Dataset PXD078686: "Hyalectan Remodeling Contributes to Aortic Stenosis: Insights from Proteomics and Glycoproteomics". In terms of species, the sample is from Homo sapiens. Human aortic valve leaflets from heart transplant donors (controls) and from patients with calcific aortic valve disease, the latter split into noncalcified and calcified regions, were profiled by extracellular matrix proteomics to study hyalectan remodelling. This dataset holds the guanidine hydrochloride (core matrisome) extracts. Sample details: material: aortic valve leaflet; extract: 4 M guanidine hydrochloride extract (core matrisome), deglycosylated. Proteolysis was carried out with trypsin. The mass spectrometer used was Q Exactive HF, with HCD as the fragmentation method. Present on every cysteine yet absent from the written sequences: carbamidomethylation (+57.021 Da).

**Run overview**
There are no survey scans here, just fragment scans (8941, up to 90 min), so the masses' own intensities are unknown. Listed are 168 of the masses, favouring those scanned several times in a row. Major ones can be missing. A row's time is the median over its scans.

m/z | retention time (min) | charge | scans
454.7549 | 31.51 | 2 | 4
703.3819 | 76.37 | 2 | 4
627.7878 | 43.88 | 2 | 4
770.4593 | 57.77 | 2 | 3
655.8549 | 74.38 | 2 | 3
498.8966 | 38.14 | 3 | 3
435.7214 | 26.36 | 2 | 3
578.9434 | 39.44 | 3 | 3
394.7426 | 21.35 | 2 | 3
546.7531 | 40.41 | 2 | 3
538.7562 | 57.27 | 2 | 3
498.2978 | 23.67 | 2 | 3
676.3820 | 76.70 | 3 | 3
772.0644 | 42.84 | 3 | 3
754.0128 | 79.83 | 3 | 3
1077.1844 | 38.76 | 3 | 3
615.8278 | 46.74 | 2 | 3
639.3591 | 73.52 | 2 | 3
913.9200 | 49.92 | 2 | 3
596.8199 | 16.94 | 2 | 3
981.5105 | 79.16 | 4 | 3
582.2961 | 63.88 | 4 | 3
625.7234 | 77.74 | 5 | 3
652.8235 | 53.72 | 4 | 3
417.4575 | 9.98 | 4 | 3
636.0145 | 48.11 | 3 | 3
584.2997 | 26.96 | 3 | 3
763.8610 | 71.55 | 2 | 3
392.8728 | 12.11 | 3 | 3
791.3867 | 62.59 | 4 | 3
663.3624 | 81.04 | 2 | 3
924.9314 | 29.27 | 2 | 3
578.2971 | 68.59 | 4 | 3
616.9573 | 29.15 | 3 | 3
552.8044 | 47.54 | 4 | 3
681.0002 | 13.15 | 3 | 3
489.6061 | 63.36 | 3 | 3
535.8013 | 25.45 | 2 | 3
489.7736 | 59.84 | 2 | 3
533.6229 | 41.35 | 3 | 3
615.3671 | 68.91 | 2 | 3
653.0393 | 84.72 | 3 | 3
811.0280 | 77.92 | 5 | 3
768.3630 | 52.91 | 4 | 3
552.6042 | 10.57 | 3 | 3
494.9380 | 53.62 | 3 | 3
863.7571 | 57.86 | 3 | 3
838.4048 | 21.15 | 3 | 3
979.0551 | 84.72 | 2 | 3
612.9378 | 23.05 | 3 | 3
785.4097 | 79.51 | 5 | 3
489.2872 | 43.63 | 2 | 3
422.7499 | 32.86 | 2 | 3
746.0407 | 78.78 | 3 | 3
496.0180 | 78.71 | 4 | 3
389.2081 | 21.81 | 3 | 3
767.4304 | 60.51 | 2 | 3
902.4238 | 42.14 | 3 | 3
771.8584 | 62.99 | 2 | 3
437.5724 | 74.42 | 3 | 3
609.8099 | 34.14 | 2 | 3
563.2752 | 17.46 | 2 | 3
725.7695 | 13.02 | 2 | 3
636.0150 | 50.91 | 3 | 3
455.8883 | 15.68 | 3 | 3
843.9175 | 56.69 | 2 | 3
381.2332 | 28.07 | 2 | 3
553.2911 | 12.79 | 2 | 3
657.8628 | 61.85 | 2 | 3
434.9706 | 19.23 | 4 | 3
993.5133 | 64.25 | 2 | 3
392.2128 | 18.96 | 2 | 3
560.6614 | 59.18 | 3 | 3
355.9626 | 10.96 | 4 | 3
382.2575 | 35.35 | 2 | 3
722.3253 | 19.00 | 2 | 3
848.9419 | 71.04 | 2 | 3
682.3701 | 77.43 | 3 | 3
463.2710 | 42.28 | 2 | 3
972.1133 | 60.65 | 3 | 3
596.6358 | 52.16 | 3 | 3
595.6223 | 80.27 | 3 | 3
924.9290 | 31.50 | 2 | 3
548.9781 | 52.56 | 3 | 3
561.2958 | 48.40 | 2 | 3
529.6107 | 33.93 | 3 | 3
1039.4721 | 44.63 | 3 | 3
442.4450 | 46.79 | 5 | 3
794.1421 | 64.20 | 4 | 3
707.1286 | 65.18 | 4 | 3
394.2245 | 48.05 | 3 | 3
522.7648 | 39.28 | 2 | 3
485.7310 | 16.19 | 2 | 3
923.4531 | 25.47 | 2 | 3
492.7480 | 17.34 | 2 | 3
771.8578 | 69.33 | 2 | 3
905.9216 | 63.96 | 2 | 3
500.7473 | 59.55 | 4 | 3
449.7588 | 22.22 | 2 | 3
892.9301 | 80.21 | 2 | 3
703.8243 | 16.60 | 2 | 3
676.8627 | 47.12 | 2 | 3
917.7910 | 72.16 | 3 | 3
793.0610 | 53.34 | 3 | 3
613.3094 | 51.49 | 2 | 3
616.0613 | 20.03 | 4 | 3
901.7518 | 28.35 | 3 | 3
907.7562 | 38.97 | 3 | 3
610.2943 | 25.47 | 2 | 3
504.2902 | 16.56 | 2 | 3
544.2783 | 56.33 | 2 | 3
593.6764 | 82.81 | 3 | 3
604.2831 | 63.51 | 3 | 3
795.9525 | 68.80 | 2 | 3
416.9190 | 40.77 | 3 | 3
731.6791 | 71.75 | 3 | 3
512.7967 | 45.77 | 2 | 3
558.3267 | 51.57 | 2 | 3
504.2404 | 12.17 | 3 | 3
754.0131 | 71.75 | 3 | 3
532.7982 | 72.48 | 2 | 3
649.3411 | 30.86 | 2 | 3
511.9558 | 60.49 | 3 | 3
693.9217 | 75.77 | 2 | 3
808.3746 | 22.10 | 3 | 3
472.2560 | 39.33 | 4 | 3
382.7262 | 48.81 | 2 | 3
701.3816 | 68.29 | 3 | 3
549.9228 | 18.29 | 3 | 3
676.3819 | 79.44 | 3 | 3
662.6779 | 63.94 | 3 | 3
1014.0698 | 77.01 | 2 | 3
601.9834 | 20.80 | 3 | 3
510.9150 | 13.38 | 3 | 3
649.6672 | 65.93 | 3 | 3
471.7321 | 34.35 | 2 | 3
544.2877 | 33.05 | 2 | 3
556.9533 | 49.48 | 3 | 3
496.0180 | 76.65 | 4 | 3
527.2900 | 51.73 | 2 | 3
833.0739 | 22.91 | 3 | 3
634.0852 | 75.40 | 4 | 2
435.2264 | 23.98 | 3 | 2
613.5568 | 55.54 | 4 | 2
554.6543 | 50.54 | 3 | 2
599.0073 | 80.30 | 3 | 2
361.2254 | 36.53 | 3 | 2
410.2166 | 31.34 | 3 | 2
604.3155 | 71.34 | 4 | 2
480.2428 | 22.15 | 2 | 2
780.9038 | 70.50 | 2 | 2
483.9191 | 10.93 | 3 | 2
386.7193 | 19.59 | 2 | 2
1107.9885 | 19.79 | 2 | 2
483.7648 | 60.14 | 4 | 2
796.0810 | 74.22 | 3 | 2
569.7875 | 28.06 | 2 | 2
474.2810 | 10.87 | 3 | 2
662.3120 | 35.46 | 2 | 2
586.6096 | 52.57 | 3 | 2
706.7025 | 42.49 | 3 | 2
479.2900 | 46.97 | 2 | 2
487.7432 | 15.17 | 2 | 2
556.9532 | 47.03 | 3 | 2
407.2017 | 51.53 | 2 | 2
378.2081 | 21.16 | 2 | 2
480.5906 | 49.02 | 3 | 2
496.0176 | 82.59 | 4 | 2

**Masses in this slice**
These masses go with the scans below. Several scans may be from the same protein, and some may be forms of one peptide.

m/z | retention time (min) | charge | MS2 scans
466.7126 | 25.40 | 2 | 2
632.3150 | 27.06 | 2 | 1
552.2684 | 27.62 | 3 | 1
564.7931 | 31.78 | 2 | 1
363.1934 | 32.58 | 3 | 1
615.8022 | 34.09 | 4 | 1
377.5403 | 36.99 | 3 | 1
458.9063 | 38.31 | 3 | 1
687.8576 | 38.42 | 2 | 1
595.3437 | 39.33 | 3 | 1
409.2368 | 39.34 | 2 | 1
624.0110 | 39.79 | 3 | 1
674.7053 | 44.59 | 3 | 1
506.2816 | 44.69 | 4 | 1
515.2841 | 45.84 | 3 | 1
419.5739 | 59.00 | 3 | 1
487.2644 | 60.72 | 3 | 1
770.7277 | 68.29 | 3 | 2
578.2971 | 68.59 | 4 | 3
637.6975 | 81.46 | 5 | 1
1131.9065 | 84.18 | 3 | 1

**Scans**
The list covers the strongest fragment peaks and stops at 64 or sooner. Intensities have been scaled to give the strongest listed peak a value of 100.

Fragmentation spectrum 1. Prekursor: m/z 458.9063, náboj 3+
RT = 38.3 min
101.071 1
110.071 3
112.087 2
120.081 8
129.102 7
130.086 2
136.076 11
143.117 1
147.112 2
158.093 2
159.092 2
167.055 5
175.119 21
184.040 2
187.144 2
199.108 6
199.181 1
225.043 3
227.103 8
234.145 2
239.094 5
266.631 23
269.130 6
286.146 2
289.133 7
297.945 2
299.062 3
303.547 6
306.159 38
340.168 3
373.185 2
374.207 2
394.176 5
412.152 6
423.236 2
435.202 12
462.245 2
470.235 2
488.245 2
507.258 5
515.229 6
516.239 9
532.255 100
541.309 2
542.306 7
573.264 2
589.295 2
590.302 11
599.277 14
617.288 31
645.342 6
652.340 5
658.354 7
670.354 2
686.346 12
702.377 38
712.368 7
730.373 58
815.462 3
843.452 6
Peptide: ERTETLIPEMR
Confidence in the match: confident
Could also be: none in contention
Assignments: 112.087 is immonium R-NH3; 158.093 is y1-NH3; 175.119 is y1; 199.108 is PE-CO internal; 227.103 is PE internal; 266.631 is y4++; 286.146 is b2; 289.133 is y2-NH3; 306.159 is y2; 435.202 is y3; 462.245 is b8-NH3++; 488.245 is a4; 515.229 is y4-NH3; 516.239 is b4; 532.255 is y4; 589.295 is a5; 599.277 is b5-H2O; 617.288 is b5; 645.342 is y5; 702.377 is a6; 712.368 is b6-H2O; 730.373 is b6; 815.462 is a7; 843.452 is b7

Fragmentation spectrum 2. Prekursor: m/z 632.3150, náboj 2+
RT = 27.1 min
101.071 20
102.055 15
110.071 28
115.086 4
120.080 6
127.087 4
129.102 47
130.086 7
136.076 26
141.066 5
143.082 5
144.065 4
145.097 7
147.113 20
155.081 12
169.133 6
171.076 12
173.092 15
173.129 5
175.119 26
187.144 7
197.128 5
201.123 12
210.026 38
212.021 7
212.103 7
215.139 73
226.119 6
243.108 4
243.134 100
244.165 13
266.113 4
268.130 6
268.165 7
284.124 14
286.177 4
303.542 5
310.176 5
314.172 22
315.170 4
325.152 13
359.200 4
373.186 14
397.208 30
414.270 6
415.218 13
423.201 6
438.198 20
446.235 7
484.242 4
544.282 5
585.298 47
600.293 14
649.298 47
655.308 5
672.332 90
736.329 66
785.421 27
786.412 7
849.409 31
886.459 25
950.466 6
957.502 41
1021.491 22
Peptide: LEATISPETM(ox)R
Confidence in the match: confident
Could also be: none in contention
Assignments: 102.055 is immonium E; 175.119 is y1; 215.139 is a2; 243.134 is b2; 286.177 is a3; 314.172 is b3; 325.152 is y5++; 397.208 is b4-H2O; 415.218 is b4; 423.201 is y3; 585.298 is y5-CH4SO; 649.298 is y5; 672.332 is y6-CH4SO; 736.329 is y6; 849.409 is y7; 886.459 is y8-CH4SO; 950.466 is y8; 957.502 is y9-CH4SO; 1021.491 is y9

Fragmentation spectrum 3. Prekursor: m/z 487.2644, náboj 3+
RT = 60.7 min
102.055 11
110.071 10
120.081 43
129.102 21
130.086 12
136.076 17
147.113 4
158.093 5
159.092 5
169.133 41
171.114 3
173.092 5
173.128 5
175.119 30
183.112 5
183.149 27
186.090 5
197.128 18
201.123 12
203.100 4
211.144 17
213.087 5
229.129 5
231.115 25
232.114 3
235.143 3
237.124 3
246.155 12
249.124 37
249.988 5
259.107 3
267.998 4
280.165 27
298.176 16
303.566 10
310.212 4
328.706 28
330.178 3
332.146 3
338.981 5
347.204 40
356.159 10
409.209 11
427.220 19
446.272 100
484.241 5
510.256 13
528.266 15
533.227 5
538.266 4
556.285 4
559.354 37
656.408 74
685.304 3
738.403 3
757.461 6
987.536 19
Peptide: EFPVTETPLVTAR
Confidence in the match: confident
Could also be: none in contention
Assignments: 102.055 is a1; 120.081 is immonium F; 158.093 is y1-NH3; 169.133 is PV-CO internal; 173.092 is TA internal; 173.128 is VT-CO internal; 175.119 is y1; 183.112 is VT-H2O internal; 183.149 is PL-CO internal; 197.128 is PV internal; 201.123 is VT internal; 211.144 is PL internal; 229.129 is y2-NH3; 246.155 is y2; 249.124 is a2; 259.107 is b2-H2O; 280.165 is PVT-H2O internal; 298.176 is PVT internal; 310.212 is PLV internal; 328.706 is y6++; 330.178 is y3-NH3; 332.146 is TET internal; 347.204 is y3; 356.159 is b3-H2O; 427.220 is PVTE internal; 446.272 is y4; 528.266 is PVTET internal; 559.354 is y5; 656.408 is y6; 757.461 is y7; 987.536 is y9

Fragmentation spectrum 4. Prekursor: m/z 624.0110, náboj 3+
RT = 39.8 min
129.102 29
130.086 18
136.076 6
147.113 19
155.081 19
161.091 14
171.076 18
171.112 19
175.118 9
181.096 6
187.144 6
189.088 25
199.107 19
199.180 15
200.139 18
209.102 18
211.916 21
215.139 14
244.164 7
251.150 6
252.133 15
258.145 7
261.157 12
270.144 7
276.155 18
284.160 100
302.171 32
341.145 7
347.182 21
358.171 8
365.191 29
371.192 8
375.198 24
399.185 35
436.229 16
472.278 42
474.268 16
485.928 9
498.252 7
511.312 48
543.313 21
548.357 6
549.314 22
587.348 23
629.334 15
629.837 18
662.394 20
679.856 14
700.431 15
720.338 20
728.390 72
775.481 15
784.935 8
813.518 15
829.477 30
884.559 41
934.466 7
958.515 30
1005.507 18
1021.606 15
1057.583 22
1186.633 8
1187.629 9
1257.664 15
Peptide: STILPTAEVEGTKAPVEK
Confidence in the match: confident
Could also be: none in contention
Assignments: 129.102 is y1-H2O; 130.086 is y1-NH3; 147.113 is y1; 161.091 is a2; 171.076 is b2-H2O; 171.112 is PT-CO internal; 181.096 is PT-H2O internal; 187.144 is TI-CO internal; 189.088 is b2; 199.107 is PT internal; 200.139 is KA internal; 215.139 is TI internal; 252.133 is PTA-H2O internal; 258.145 is y2-H2O; 270.144 is PTA internal; 276.155 is y2; 284.160 is b3-H2O; 302.171 is b3; 399.185 is PTAE internal; 472.278 is y4; 498.252 is PTAEV internal; 543.313 is y5; 629.334 is y12++; 629.837 is y12++ M+1; 679.856 is y13++; 728.390 is y14++; 784.935 is y15++; 829.477 is y8; 958.515 is y9; 1057.583 is y10; 1186.633 is y11; 1187.629 is y11 M+1; 1257.664 is y12
Apparently also in the isolation window: NLHALILVNNK (2+, m/z 624.88): 261.157 is y2; 365.191 is b3; 375.198 is y3; 436.229 is b4; 474.268 is y4; 549.314 is b5; 587.348 is y5; 662.394 is b6; 700.431 is y6; 775.481 is b7; 813.518 is y7; 884.559 is y8

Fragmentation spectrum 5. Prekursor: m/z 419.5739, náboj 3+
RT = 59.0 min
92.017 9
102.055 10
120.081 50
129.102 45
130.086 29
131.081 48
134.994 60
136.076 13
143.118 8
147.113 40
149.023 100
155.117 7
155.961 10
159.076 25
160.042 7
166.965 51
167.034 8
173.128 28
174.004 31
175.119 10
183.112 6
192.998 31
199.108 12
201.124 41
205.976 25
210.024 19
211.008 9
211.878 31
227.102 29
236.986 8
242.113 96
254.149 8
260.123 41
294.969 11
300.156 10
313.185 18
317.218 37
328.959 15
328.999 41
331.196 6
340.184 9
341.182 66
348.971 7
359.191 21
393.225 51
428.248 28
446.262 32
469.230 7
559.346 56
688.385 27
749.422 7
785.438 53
Peptide: SATVIPEIEGIK
Confidence in the match: confident
Could also be: none in contention
Assignments: 102.055 is immonium E; 129.102 is y1-H2O; 130.086 is y1-NH3; 131.081 is a2; 147.113 is y1; 159.076 is b2; 173.128 is TV-CO internal; 183.112 is TV-H2O internal; 199.108 is PE-CO internal; 201.124 is TV internal; 227.102 is PE internal; 242.113 is b3-H2O; 260.123 is b3; 300.156 is IEG internal; 317.218 is y3; 331.196 is a4; 340.184 is IPE internal; 341.182 is b4-H2O; 359.191 is b4; 393.225 is y7++; 428.248 is y4-H2O; 446.262 is y4; 469.230 is PEIE internal; 559.346 is y5; 688.385 is y6; 785.438 is y7

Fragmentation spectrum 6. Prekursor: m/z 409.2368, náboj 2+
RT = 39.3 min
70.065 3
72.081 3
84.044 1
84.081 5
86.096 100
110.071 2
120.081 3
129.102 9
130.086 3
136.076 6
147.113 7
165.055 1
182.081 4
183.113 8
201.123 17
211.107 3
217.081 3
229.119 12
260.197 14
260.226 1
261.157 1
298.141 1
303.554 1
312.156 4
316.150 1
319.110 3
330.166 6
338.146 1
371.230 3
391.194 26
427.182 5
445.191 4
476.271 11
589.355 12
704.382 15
Peptide: LDISEIK
Confidence in the match: confident
Could also be: none in contention
Assignments: 84.044 is immonium E-H2O; 84.081 is immonium K-NH3; 86.096 is immonium L/I; 129.102 is y1-H2O; 130.086 is y1-NH3; 147.113 is y1; 201.123 is a2; 211.107 is b2-H2O; 217.081 is SE internal; 229.119 is b2; 260.197 is y2; 298.141 is DIS-H2O internal; 312.156 is ISE-H2O internal; 316.150 is DIS internal; 330.166 is ISE internal; 371.230 is y3-H2O; 445.191 is DISE internal; 476.271 is y4; 589.355 is y5; 704.382 is y6

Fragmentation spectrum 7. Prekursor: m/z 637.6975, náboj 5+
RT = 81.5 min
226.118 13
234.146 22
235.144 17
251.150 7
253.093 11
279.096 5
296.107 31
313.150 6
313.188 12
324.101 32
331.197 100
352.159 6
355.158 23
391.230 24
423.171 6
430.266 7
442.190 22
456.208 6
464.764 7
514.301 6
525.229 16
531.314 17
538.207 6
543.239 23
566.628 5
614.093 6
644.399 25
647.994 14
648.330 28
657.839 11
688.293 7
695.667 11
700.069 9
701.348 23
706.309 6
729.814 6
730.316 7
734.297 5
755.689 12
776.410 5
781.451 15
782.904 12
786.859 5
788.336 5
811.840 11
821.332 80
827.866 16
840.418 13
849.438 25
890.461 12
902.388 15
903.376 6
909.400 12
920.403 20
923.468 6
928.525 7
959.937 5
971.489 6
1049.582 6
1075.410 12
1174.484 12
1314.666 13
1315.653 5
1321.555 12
Peptide: SPQETYDVYCYVDHLDGDVFHLTVPSK
Confidence in the match: confident
Could also be: none in contention
Assignments: 226.118 is PQ internal; 234.146 is y2; 251.150 is HL internal; 253.093 is DH internal; 279.096 is YD internal; 296.107 is YC-CO internal; 313.150 is b3; 313.188 is y3-H2O; 324.101 is YC internal; 331.197 is y3; 352.159 is VDH internal; 355.158 is PQE internal; 391.230 is y7++; 423.171 is VYC internal; 430.266 is y4; 442.190 is b4; 456.208 is PQET internal; 464.764 is y8++; 514.301 is y9++; 525.229 is b5-H2O; 531.314 is y5; 543.239 is b5; 644.399 is y6; 647.994 is y17+++; 648.330 is y17+++ M+1; 657.839 is y12++; 688.293 is b6-H2O; 701.348 is y18+++; 706.309 is b6; 734.297 is PQETYD internal; 755.689 is y19+++; 781.451 is y7; 782.904 is y14++; 821.332 is b7; 840.418 is y15++; 902.388 is b8-H2O; 903.376 is b8-NH3; 920.403 is b8; 928.525 is y8; 971.489 is y17++; 1314.666 is y12

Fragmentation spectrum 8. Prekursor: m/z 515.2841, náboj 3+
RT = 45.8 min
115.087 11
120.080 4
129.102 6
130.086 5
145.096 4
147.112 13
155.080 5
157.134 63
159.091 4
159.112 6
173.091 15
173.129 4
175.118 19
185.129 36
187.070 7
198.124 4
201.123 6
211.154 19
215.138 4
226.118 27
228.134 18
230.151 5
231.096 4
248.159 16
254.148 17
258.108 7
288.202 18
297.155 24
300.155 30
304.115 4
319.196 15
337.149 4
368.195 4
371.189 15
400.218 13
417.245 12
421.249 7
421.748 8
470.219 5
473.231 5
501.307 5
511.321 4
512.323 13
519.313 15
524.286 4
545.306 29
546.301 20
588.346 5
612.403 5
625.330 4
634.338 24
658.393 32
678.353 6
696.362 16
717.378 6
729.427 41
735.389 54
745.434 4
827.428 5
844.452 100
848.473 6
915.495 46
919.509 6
Peptide: ATVQPQAITDSLATK
Confidence in the match: confident
Could also be: none in contention
Assignments: 129.102 is y1-H2O; 130.086 is y1-NH3; 145.096 is a2; 147.112 is y1; 155.080 is b2-H2O; 173.091 is b2; 230.151 is y2-H2O; 248.159 is y2; 254.148 is b3-H2O; 297.155 is PQA internal; 304.115 is TDS internal; 319.196 is y3; 368.195 is y7++; 400.218 is b4; 501.307 is y5-H2O; 519.313 is y5; 524.286 is y10++; 625.330 is b6; 634.338 is y6; 678.353 is b7-H2O; 696.362 is b7; 717.378 is y7-H2O; 735.389 is y7; 848.473 is y8; 919.509 is y9
Apparently also in the isolation window: LADALQELR (2+, m/z 514.79): 175.118 is y1; 185.129 is b2; 288.202 is y2; 300.155 is b3; 371.189 is b4; 417.245 is y3; 545.306 is y4; 729.427 is y6; 844.452 is y7

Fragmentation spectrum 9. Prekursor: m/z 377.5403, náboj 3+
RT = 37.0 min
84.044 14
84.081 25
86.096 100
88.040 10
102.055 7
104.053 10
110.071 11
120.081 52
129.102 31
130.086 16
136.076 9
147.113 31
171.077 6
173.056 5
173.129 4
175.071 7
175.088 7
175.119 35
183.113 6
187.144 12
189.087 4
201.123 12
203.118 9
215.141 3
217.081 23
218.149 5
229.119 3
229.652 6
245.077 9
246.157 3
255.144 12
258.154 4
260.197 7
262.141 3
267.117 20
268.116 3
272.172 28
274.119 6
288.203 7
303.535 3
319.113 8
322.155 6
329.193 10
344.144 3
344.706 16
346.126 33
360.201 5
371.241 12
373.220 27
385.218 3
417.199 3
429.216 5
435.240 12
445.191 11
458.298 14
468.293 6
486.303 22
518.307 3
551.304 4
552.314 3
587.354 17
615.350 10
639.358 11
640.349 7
Peptide: TDEVVTLTPR
Confidence in the match: confident
Could also be: none in contention
Assignments: 84.044 is immonium E-H2O; 86.096 is immonium L/I; 88.040 is immonium D; 102.055 is immonium E; 175.119 is y1; 189.087 is a2; 217.081 is b2; 255.144 is y2-NH3; 272.172 is y2; 344.144 is DEV internal; 346.126 is b3; 373.220 is y3; 417.199 is a4; 445.191 is b4; 468.293 is y4-H2O; 486.303 is y4; 587.354 is y5

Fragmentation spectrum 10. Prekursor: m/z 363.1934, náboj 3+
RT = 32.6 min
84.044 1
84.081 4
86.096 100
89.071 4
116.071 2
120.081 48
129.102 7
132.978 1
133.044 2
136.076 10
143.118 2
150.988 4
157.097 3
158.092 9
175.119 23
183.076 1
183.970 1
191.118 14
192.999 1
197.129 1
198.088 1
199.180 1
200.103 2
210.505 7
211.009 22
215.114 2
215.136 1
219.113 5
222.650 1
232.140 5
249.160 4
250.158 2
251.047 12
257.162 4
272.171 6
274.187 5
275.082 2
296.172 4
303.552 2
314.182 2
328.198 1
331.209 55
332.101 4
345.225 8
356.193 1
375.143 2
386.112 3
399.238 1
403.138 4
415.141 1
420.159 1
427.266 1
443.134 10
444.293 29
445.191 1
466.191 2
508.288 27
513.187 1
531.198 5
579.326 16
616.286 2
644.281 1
Peptide: AQCGGGLLGVR
Confidence in the match: confident
Could also be: none in contention
Assignments: 84.044 is immonium Q-NH3; 86.096 is immonium L/I; 129.102 is GV-CO internal; 133.044 is immonium C(cam); 157.097 is GV internal; 158.092 is y1-NH3; 175.119 is y1; 183.076 is b2-NH3; 200.103 is b2; 222.650 is y4++; 257.162 is y2-NH3; 274.187 is y2; 275.082 is CGG internal; 314.182 is y3-NH3; 331.209 is y3; 332.101 is CGGG internal; 403.138 is QCGG internal; 427.266 is y4-NH3; 444.293 is y4; 513.187 is b6-H2O; 531.198 is b6; 616.286 is a7; 644.281 is b7

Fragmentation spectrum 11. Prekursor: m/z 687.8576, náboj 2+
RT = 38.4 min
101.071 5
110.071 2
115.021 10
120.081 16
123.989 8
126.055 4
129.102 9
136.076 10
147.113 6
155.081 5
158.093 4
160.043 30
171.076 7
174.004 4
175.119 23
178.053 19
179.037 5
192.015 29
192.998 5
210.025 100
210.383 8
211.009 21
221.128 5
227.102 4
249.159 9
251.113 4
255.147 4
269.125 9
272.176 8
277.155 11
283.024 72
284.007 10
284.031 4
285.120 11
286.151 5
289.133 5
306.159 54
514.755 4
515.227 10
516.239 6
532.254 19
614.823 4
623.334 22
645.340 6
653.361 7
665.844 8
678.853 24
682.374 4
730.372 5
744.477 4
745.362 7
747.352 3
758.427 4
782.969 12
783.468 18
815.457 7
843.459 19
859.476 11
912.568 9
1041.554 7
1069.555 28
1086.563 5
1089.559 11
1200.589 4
Same neutral mass as scan 1, at another charge and at about the same time. Shared peaks include scan 1's b2, b4, b6, b7, y1, y2, y4 and y5.
Peptide: ERTETLIPEMR
Confidence in the match: confident
Could also be: none in contention
Assignments: 158.093 is y1-NH3; 175.119 is y1; 269.125 is b2-NH3; 286.151 is b2; 289.133 is y2-NH3; 306.159 is y2; 515.227 is y4-NH3; 516.239 is b4; 532.254 is y4; 614.823 is y10-NH3++; 623.334 is y10++; 645.340 is y5; 678.853 is parent-H2O++; 730.372 is b6; 758.427 is y6; 815.457 is a7; 843.459 is b7; 859.476 is y7; 1041.554 is a9; 1069.555 is b9; 1089.559 is y9; 1200.589 is b10

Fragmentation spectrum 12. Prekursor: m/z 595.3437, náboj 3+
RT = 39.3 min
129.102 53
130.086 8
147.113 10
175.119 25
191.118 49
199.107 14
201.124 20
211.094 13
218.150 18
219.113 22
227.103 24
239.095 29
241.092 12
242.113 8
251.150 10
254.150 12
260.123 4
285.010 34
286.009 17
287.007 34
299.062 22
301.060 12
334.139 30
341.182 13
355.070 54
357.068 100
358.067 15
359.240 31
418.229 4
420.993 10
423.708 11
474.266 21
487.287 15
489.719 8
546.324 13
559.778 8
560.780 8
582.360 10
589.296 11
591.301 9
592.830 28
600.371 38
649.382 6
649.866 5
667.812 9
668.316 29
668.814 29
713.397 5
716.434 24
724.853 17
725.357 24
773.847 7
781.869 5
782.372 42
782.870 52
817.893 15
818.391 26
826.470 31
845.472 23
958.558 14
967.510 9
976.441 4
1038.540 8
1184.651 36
Peptide: KSATVIPEIEGIKAEAK
Confidence in the match: confident
Could also be: none in contention
Assignments: 129.102 is y1-H2O; 130.086 is y1-NH3; 147.113 is y1; 199.107 is b2-NH3; 201.124 is y2-NH3; 218.150 is y2; 242.113 is SAT-H2O internal; 260.123 is SAT internal; 418.229 is y4; 487.287 is b5; 546.324 is y5; 582.360 is b6-H2O; 592.830 is y11++; 600.371 is b6; 716.434 is y7; 826.470 is b8; 845.472 is y8; 958.558 is y9; 1184.651 is y11

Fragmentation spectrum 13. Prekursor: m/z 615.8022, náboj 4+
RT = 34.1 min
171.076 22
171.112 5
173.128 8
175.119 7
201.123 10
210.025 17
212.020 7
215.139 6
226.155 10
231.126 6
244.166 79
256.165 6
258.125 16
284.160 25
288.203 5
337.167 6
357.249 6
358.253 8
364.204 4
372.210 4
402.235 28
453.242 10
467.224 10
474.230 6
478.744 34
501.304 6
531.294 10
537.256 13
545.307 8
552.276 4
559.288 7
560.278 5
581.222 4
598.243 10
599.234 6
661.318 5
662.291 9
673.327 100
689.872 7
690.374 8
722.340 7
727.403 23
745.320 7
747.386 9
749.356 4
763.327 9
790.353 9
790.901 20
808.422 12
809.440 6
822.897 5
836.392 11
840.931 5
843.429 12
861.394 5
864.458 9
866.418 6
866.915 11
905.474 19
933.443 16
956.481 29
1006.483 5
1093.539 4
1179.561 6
Peptide: QESSTTFVSDGSLEKHPEVPSAK
Confidence in the match: probable
Could also be: none in contention
Assignments: 201.123 is y2-NH3; 364.204 is y7++; 402.235 is y4; 501.304 is y5; 689.872 is y13++; 690.374 is y13++ M+1; 727.403 is y7; 747.386 is y14++; 763.327 is b7-H2O; 790.901 is y15++; 864.458 is y8; 1093.539 is y21-NH3++

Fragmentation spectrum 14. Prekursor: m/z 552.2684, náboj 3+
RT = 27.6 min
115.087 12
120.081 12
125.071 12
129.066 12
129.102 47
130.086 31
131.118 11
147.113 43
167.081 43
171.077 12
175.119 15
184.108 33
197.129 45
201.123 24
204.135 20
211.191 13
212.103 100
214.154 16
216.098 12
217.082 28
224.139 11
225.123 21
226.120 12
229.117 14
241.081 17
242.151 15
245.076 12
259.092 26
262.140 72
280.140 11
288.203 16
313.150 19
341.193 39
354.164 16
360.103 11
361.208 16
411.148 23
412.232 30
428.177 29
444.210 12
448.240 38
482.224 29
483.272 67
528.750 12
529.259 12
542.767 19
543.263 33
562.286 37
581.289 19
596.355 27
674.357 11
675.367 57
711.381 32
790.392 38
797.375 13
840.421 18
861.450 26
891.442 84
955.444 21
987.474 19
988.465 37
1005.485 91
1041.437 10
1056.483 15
Peptide: QLEEVTDEDIAAHGK
Confidence in the match: confident
Could also be: none in contention
Assignments: 129.102 is y1-H2O; 130.086 is y1-NH3; 147.113 is y1; 204.135 is y2; 214.154 is a2; 224.139 is b2-H2O; 225.123 is b2-NH3; 242.151 is b2; 280.140 is AAH internal; 341.193 is y3; 354.164 is b3-NH3; 360.103 is DED internal; 412.232 is y4; 482.224 is b4-H2O; 483.272 is y5; 528.750 is y10++; 581.289 is b5-H2O; 596.355 is y6; 711.381 is y7; 797.375 is b7-H2O; 840.421 is y8; 955.444 is y9; 1041.437 is b9-H2O; 1056.483 is y10

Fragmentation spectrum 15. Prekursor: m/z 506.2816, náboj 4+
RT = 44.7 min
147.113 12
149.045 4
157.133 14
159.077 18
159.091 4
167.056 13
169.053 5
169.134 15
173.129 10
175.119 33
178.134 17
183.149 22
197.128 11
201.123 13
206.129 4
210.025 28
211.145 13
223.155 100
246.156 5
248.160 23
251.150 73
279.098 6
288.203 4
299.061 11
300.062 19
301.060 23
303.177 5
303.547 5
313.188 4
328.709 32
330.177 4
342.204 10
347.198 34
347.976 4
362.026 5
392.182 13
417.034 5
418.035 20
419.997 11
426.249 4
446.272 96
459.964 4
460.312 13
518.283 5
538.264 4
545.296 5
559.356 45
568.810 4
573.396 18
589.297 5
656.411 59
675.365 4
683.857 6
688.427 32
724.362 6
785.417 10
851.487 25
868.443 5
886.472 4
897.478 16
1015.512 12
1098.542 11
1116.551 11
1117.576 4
Relative to scan 3, this peptide measures about 562.33 Da heavier. Shared peaks include that scan's y1, y2, y3, y4, y5, y6 and y6++.
Peptide: HIPSKEFPVTETPLVTAR
Confidence in the match: confident
Could also be: none in contention
Assignments: 169.134 is PV-CO internal; 173.129 is VT-CO internal; 175.119 is y1; 183.149 is IP-CO internal; 197.128 is PV internal; 201.123 is VT internal; 211.145 is IP internal; 223.155 is a2; 246.156 is y2; 251.150 is b2; 313.188 is PSK internal; 328.709 is y6++; 330.177 is y3-NH3; 347.198 is y3; 446.272 is y4; 518.283 is b9++; 559.356 is y5; 568.810 is b10++; 589.297 is PSKEF internal; 656.411 is y6; 683.857 is b12++; 886.472 is y16++
Apparently also in the isolation window: GTYDILVTK (2+, m/z 505.28): 147.113 is y1; 159.077 is b2; 248.160 is y2; 460.312 is y4; 573.396 is y5; 688.427 is y6; 851.487 is y7

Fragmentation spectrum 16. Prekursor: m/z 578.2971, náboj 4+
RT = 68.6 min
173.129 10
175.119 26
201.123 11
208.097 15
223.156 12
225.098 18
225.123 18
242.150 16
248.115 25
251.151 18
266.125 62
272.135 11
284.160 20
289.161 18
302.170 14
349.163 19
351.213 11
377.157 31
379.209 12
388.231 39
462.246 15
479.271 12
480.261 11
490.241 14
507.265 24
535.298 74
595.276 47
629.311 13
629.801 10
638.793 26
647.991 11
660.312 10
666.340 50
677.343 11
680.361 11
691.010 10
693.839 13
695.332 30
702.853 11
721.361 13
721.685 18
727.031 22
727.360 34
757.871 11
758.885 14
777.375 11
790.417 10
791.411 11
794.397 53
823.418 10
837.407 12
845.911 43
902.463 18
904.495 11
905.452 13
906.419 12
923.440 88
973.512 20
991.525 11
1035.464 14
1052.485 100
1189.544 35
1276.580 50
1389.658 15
Peptide: LQGAHLTSILSHEEQMFVNR
Confidence in the match: confident
Could also be: none in contention
Assignments: 173.129 is SI-CO internal; 175.119 is y1; 201.123 is SI internal; 223.156 is HL-CO internal; 225.098 is SH internal; 225.123 is b2-NH3; 242.150 is b2; 251.151 is HL internal; 266.125 is GAH internal; 272.135 is y2-NH3; 289.161 is y2; 302.170 is b6-NH3++; 379.209 is GAHL internal; 388.231 is y3; 479.271 is a5; 490.241 is b5-NH3; 507.265 is b5; 535.298 is y4; 595.276 is y9++; 638.793 is y10++; 666.340 is y5; 695.332 is y11++; 758.885 is b14++; 777.375 is y6-NH3; 790.417 is b8-H2O; 791.411 is b8-NH3; 794.397 is y6; 837.407 is y14-NH3++; 845.911 is y14++; 902.463 is y15++; 904.495 is b9-NH3; 906.419 is y7-NH3; 923.440 is y7; 1035.464 is y8-NH3; 1052.485 is y8; 1189.544 is y9; 1276.580 is y10; 1389.658 is y11

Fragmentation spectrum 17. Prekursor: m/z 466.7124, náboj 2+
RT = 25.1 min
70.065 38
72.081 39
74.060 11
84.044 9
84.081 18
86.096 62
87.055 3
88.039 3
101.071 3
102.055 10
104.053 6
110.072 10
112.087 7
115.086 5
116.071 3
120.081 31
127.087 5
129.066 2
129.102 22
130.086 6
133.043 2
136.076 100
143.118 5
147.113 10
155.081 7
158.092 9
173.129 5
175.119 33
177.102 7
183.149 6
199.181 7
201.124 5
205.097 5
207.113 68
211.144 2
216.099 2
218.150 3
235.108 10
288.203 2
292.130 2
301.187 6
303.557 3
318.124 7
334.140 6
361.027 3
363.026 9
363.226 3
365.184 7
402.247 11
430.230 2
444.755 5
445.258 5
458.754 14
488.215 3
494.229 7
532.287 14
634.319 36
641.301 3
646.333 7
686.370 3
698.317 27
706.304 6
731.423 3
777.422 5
Peptide: AYGFEM(ox)AK
Confidence in the match: confident
Could also be: none in contention
Assignments: 84.044 is immonium E-H2O; 84.081 is immonium K-NH3; 102.055 is immonium E; 104.053 is immonium M; 120.081 is immonium F; 129.102 is y1-H2O; 130.086 is y1-NH3; 136.076 is immonium Y; 147.113 is y1; 201.124 is y2-NH3; 207.113 is a2; 218.150 is y2; 235.108 is b2; 292.130 is b3; 301.187 is y3-CH4SO; 334.140 is GFE internal; 365.184 is y3; 430.230 is y4-CH4SO; 494.229 is y4; 634.319 is y6-CH4SO; 641.301 is y5; 698.317 is y6

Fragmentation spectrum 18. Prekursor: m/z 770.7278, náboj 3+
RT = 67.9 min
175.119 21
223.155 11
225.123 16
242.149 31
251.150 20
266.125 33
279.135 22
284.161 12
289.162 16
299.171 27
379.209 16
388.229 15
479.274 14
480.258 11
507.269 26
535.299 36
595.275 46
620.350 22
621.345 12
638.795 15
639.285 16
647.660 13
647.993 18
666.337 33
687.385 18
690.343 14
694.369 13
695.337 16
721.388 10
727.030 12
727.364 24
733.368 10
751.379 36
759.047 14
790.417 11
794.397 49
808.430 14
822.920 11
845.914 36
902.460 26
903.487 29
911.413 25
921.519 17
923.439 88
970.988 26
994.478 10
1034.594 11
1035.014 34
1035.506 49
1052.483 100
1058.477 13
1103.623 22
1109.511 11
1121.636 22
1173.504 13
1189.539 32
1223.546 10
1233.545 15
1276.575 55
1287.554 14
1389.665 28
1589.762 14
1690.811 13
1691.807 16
Same neutral mass as scan 16, in a different charge state. Recurring here: scan 16's y9, y9++, y10, y10++, y11, y11++, y14++ and y15++.
Peptide: LQGAHLTSILSHEEQMFVNR
Confidence in the match: confident
Could also be: none in contention
Assignments: 175.119 is y1; 223.155 is HL-CO internal; 225.123 is b2-NH3; 242.149 is b2; 251.150 is HL internal; 266.125 is GAH internal; 289.162 is y2; 299.171 is b3; 379.209 is GAHL internal; 388.229 is y3; 479.274 is a5; 507.269 is b5; 535.299 is y4; 595.275 is y9++; 620.350 is b6; 638.795 is y10++; 666.337 is y5; 690.343 is y18+++; 694.369 is b13++; 695.337 is y11++; 790.417 is b8-H2O; 794.397 is y6; 808.430 is b8; 822.920 is b15++; 845.914 is y14++; 902.460 is y15++; 921.519 is b9; 923.439 is y7; 970.988 is y16++; 1034.594 is b10; 1035.014 is y18++; 1052.483 is y8; 1103.623 is b11-H2O; 1121.636 is b11; 1189.539 is y9; 1276.575 is y10; 1389.665 is y11; 1589.762 is y13; 1690.811 is y14; 1691.807 is y14 M+1

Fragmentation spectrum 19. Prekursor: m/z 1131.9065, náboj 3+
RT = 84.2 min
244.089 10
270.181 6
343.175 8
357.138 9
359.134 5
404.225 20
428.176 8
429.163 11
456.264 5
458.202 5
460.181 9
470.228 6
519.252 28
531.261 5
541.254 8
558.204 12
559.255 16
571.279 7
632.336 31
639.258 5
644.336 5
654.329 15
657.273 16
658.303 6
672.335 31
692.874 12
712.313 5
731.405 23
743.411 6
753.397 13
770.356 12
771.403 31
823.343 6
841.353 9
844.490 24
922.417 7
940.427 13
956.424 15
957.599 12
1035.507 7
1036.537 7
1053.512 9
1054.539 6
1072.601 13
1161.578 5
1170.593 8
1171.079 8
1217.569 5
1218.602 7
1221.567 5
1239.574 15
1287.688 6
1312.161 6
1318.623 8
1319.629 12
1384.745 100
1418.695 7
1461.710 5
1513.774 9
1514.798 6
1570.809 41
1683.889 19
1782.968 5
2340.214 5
Peptide: TDWGVLVPSVPSEDEVLGEPSQDILVIDQTR
Confidence in the match: confident
Could also be: none in contention
Assignments: 270.181 is GVL internal; 343.175 is WGV internal; 359.134 is DWG internal; 404.225 is y3; 428.176 is PSQD internal; 429.163 is PSED internal; 458.202 is DWGV internal; 460.181 is b4; 519.252 is y4; 558.204 is PSEDE internal; 559.255 is b5; 632.336 is y5; 644.336 is a6; 654.329 is b6-H2O; 657.273 is PSEDEV internal; 672.335 is b6; 692.874 is y12++; 731.405 is y6; 743.411 is a7; 753.397 is b7-H2O; 771.403 is b7; 844.490 is y7; 1036.537 is b10-H2O; 1072.601 is y9; 1161.578 is y21-H2O++; 1287.688 is y11; 1312.161 is y24++; 1384.745 is y12; 1513.774 is y13; 1570.809 is y14; 1683.889 is y15; 1782.968 is y16

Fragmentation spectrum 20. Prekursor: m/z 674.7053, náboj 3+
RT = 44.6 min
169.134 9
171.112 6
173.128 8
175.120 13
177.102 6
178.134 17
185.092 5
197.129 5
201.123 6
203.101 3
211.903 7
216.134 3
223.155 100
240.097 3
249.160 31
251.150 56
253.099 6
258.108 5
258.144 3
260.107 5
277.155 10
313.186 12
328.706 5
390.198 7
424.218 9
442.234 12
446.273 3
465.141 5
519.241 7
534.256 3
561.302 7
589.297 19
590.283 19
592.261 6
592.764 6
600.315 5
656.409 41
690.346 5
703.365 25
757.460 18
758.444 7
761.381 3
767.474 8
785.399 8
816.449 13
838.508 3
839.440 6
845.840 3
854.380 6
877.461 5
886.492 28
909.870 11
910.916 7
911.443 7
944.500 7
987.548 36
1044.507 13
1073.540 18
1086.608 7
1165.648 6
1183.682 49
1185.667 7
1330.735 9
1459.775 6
The same neutral mass as scan 15, in a different charge state and at about the same time. The peaks in common include that scan's b2, y1, y4, y6 and y6++.
Peptide: HIPSKEFPVTETPLVTAR
Confidence in the match: confident
Could also be: none in contention
Assignments: 169.134 is PV-CO internal; 173.128 is VT-CO internal; 175.120 is y1; 185.092 is PS internal; 197.129 is PV internal; 201.123 is VT internal; 216.134 is SK internal; 223.155 is a2; 251.150 is b2; 258.144 is KE internal; 313.186 is PSK internal; 328.706 is y6++; 446.273 is y4; 589.297 is PSKEF internal; 656.409 is y6; 757.460 is y7; 839.440 is b7; 886.492 is y8; 987.548 is y9; 1086.608 is y10; 1165.648 is y11-H2O; 1183.682 is y11; 1330.735 is y12; 1459.775 is y13

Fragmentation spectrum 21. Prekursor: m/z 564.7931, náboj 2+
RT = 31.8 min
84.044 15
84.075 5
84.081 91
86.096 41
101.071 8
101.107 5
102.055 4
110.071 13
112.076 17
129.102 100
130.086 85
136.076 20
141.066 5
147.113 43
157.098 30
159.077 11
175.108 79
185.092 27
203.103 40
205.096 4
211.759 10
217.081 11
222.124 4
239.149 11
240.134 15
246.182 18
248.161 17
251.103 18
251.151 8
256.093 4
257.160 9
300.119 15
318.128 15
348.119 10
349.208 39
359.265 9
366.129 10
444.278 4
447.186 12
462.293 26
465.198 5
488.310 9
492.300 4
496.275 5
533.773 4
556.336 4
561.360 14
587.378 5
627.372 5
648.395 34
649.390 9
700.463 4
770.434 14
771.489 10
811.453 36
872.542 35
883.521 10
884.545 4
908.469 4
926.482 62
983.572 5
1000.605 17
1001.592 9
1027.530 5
Peptide: TTDYSVLTTK
Confidence in the match: confident
Could also be: none in contention
Assignments: 84.081 is immonium K-NH3; 86.096 is immonium L/I; 101.107 is immonium K; 129.102 is y1-H2O; 130.086 is y1-NH3; 136.076 is immonium Y; 147.113 is y1; 175.108 is a2; 185.092 is b2-H2O; 203.103 is b2; 217.081 is TD internal; 248.161 is y2; 251.103 is YS internal; 300.119 is b3-H2O; 318.128 is b3; 348.119 is DYS-H2O internal; 349.208 is y3; 366.129 is DYS internal; 444.278 is y4-H2O; 462.293 is y4; 465.198 is DYSV internal; 561.360 is y5; 648.395 is y6; 811.453 is y7; 908.469 is y8-H2O; 926.482 is y8; 1027.530 is y9

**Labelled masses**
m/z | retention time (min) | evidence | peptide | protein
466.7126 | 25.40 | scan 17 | AYGFEM(ox)AK | VCAN
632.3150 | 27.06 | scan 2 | LEATISPETM(ox)R | VCAN
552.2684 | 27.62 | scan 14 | QLEEVTDEDIAAHGK | VCAN
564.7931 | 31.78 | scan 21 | TTDYSVLTTK | VCAN
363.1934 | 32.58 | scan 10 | AQCGGGLLGVR | VCAN
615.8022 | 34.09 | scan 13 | QESSTTFVSDGSLEKHPEVPSAK | VCAN
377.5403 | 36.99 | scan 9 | TDEVVTLTPR | VCAN
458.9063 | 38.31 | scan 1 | ERTETLIPEMR | VCAN
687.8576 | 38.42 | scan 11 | ERTETLIPEMR | VCAN
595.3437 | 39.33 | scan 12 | KSATVIPEIEGIKAEAK | VCAN
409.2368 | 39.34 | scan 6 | LDISEIK | VCAN
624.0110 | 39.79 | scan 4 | STILPTAEVEGTKAPVEK | VCAN
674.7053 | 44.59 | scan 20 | HIPSKEFPVTETPLVTAR | VCAN
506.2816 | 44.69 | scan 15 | HIPSKEFPVTETPLVTAR | VCAN
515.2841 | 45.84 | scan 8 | ATVQPQAITDSLATK | VCAN
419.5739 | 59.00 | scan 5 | SATVIPEIEGIK | VCAN
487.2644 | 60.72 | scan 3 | EFPVTETPLVTAR | VCAN
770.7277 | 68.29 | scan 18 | LQGAHLTSILSHEEQMFVNR | VCAN
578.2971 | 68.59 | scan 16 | LQGAHLTSILSHEEQMFVNR | VCAN
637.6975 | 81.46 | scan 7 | SPQETYDVYCYVDHLDGDVFHLTVPSK | VCAN
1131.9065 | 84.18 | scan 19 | TDWGVLVPSVPSEDEVLGEPSQDILVIDQTR | VCAN

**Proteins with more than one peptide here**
- Scans 1, 2, 3, 4, 5, 6, 7, 8, 9, 10, 11, 12, 13, 14, 15, 16, 17, 18, 19, 20 and 21: 18 peptides of Versican core protein (VCAN, P13611). These scans cover residues 234-260, 313-323, 408-422, 450-456, 507-524, 685-695, 864-878, 981-1022, 1116-1125, 2058-2075, 2152-2161, 2405-2412, 2453-2475, 2698-2714 and 3199-3218 of its 3396 residues.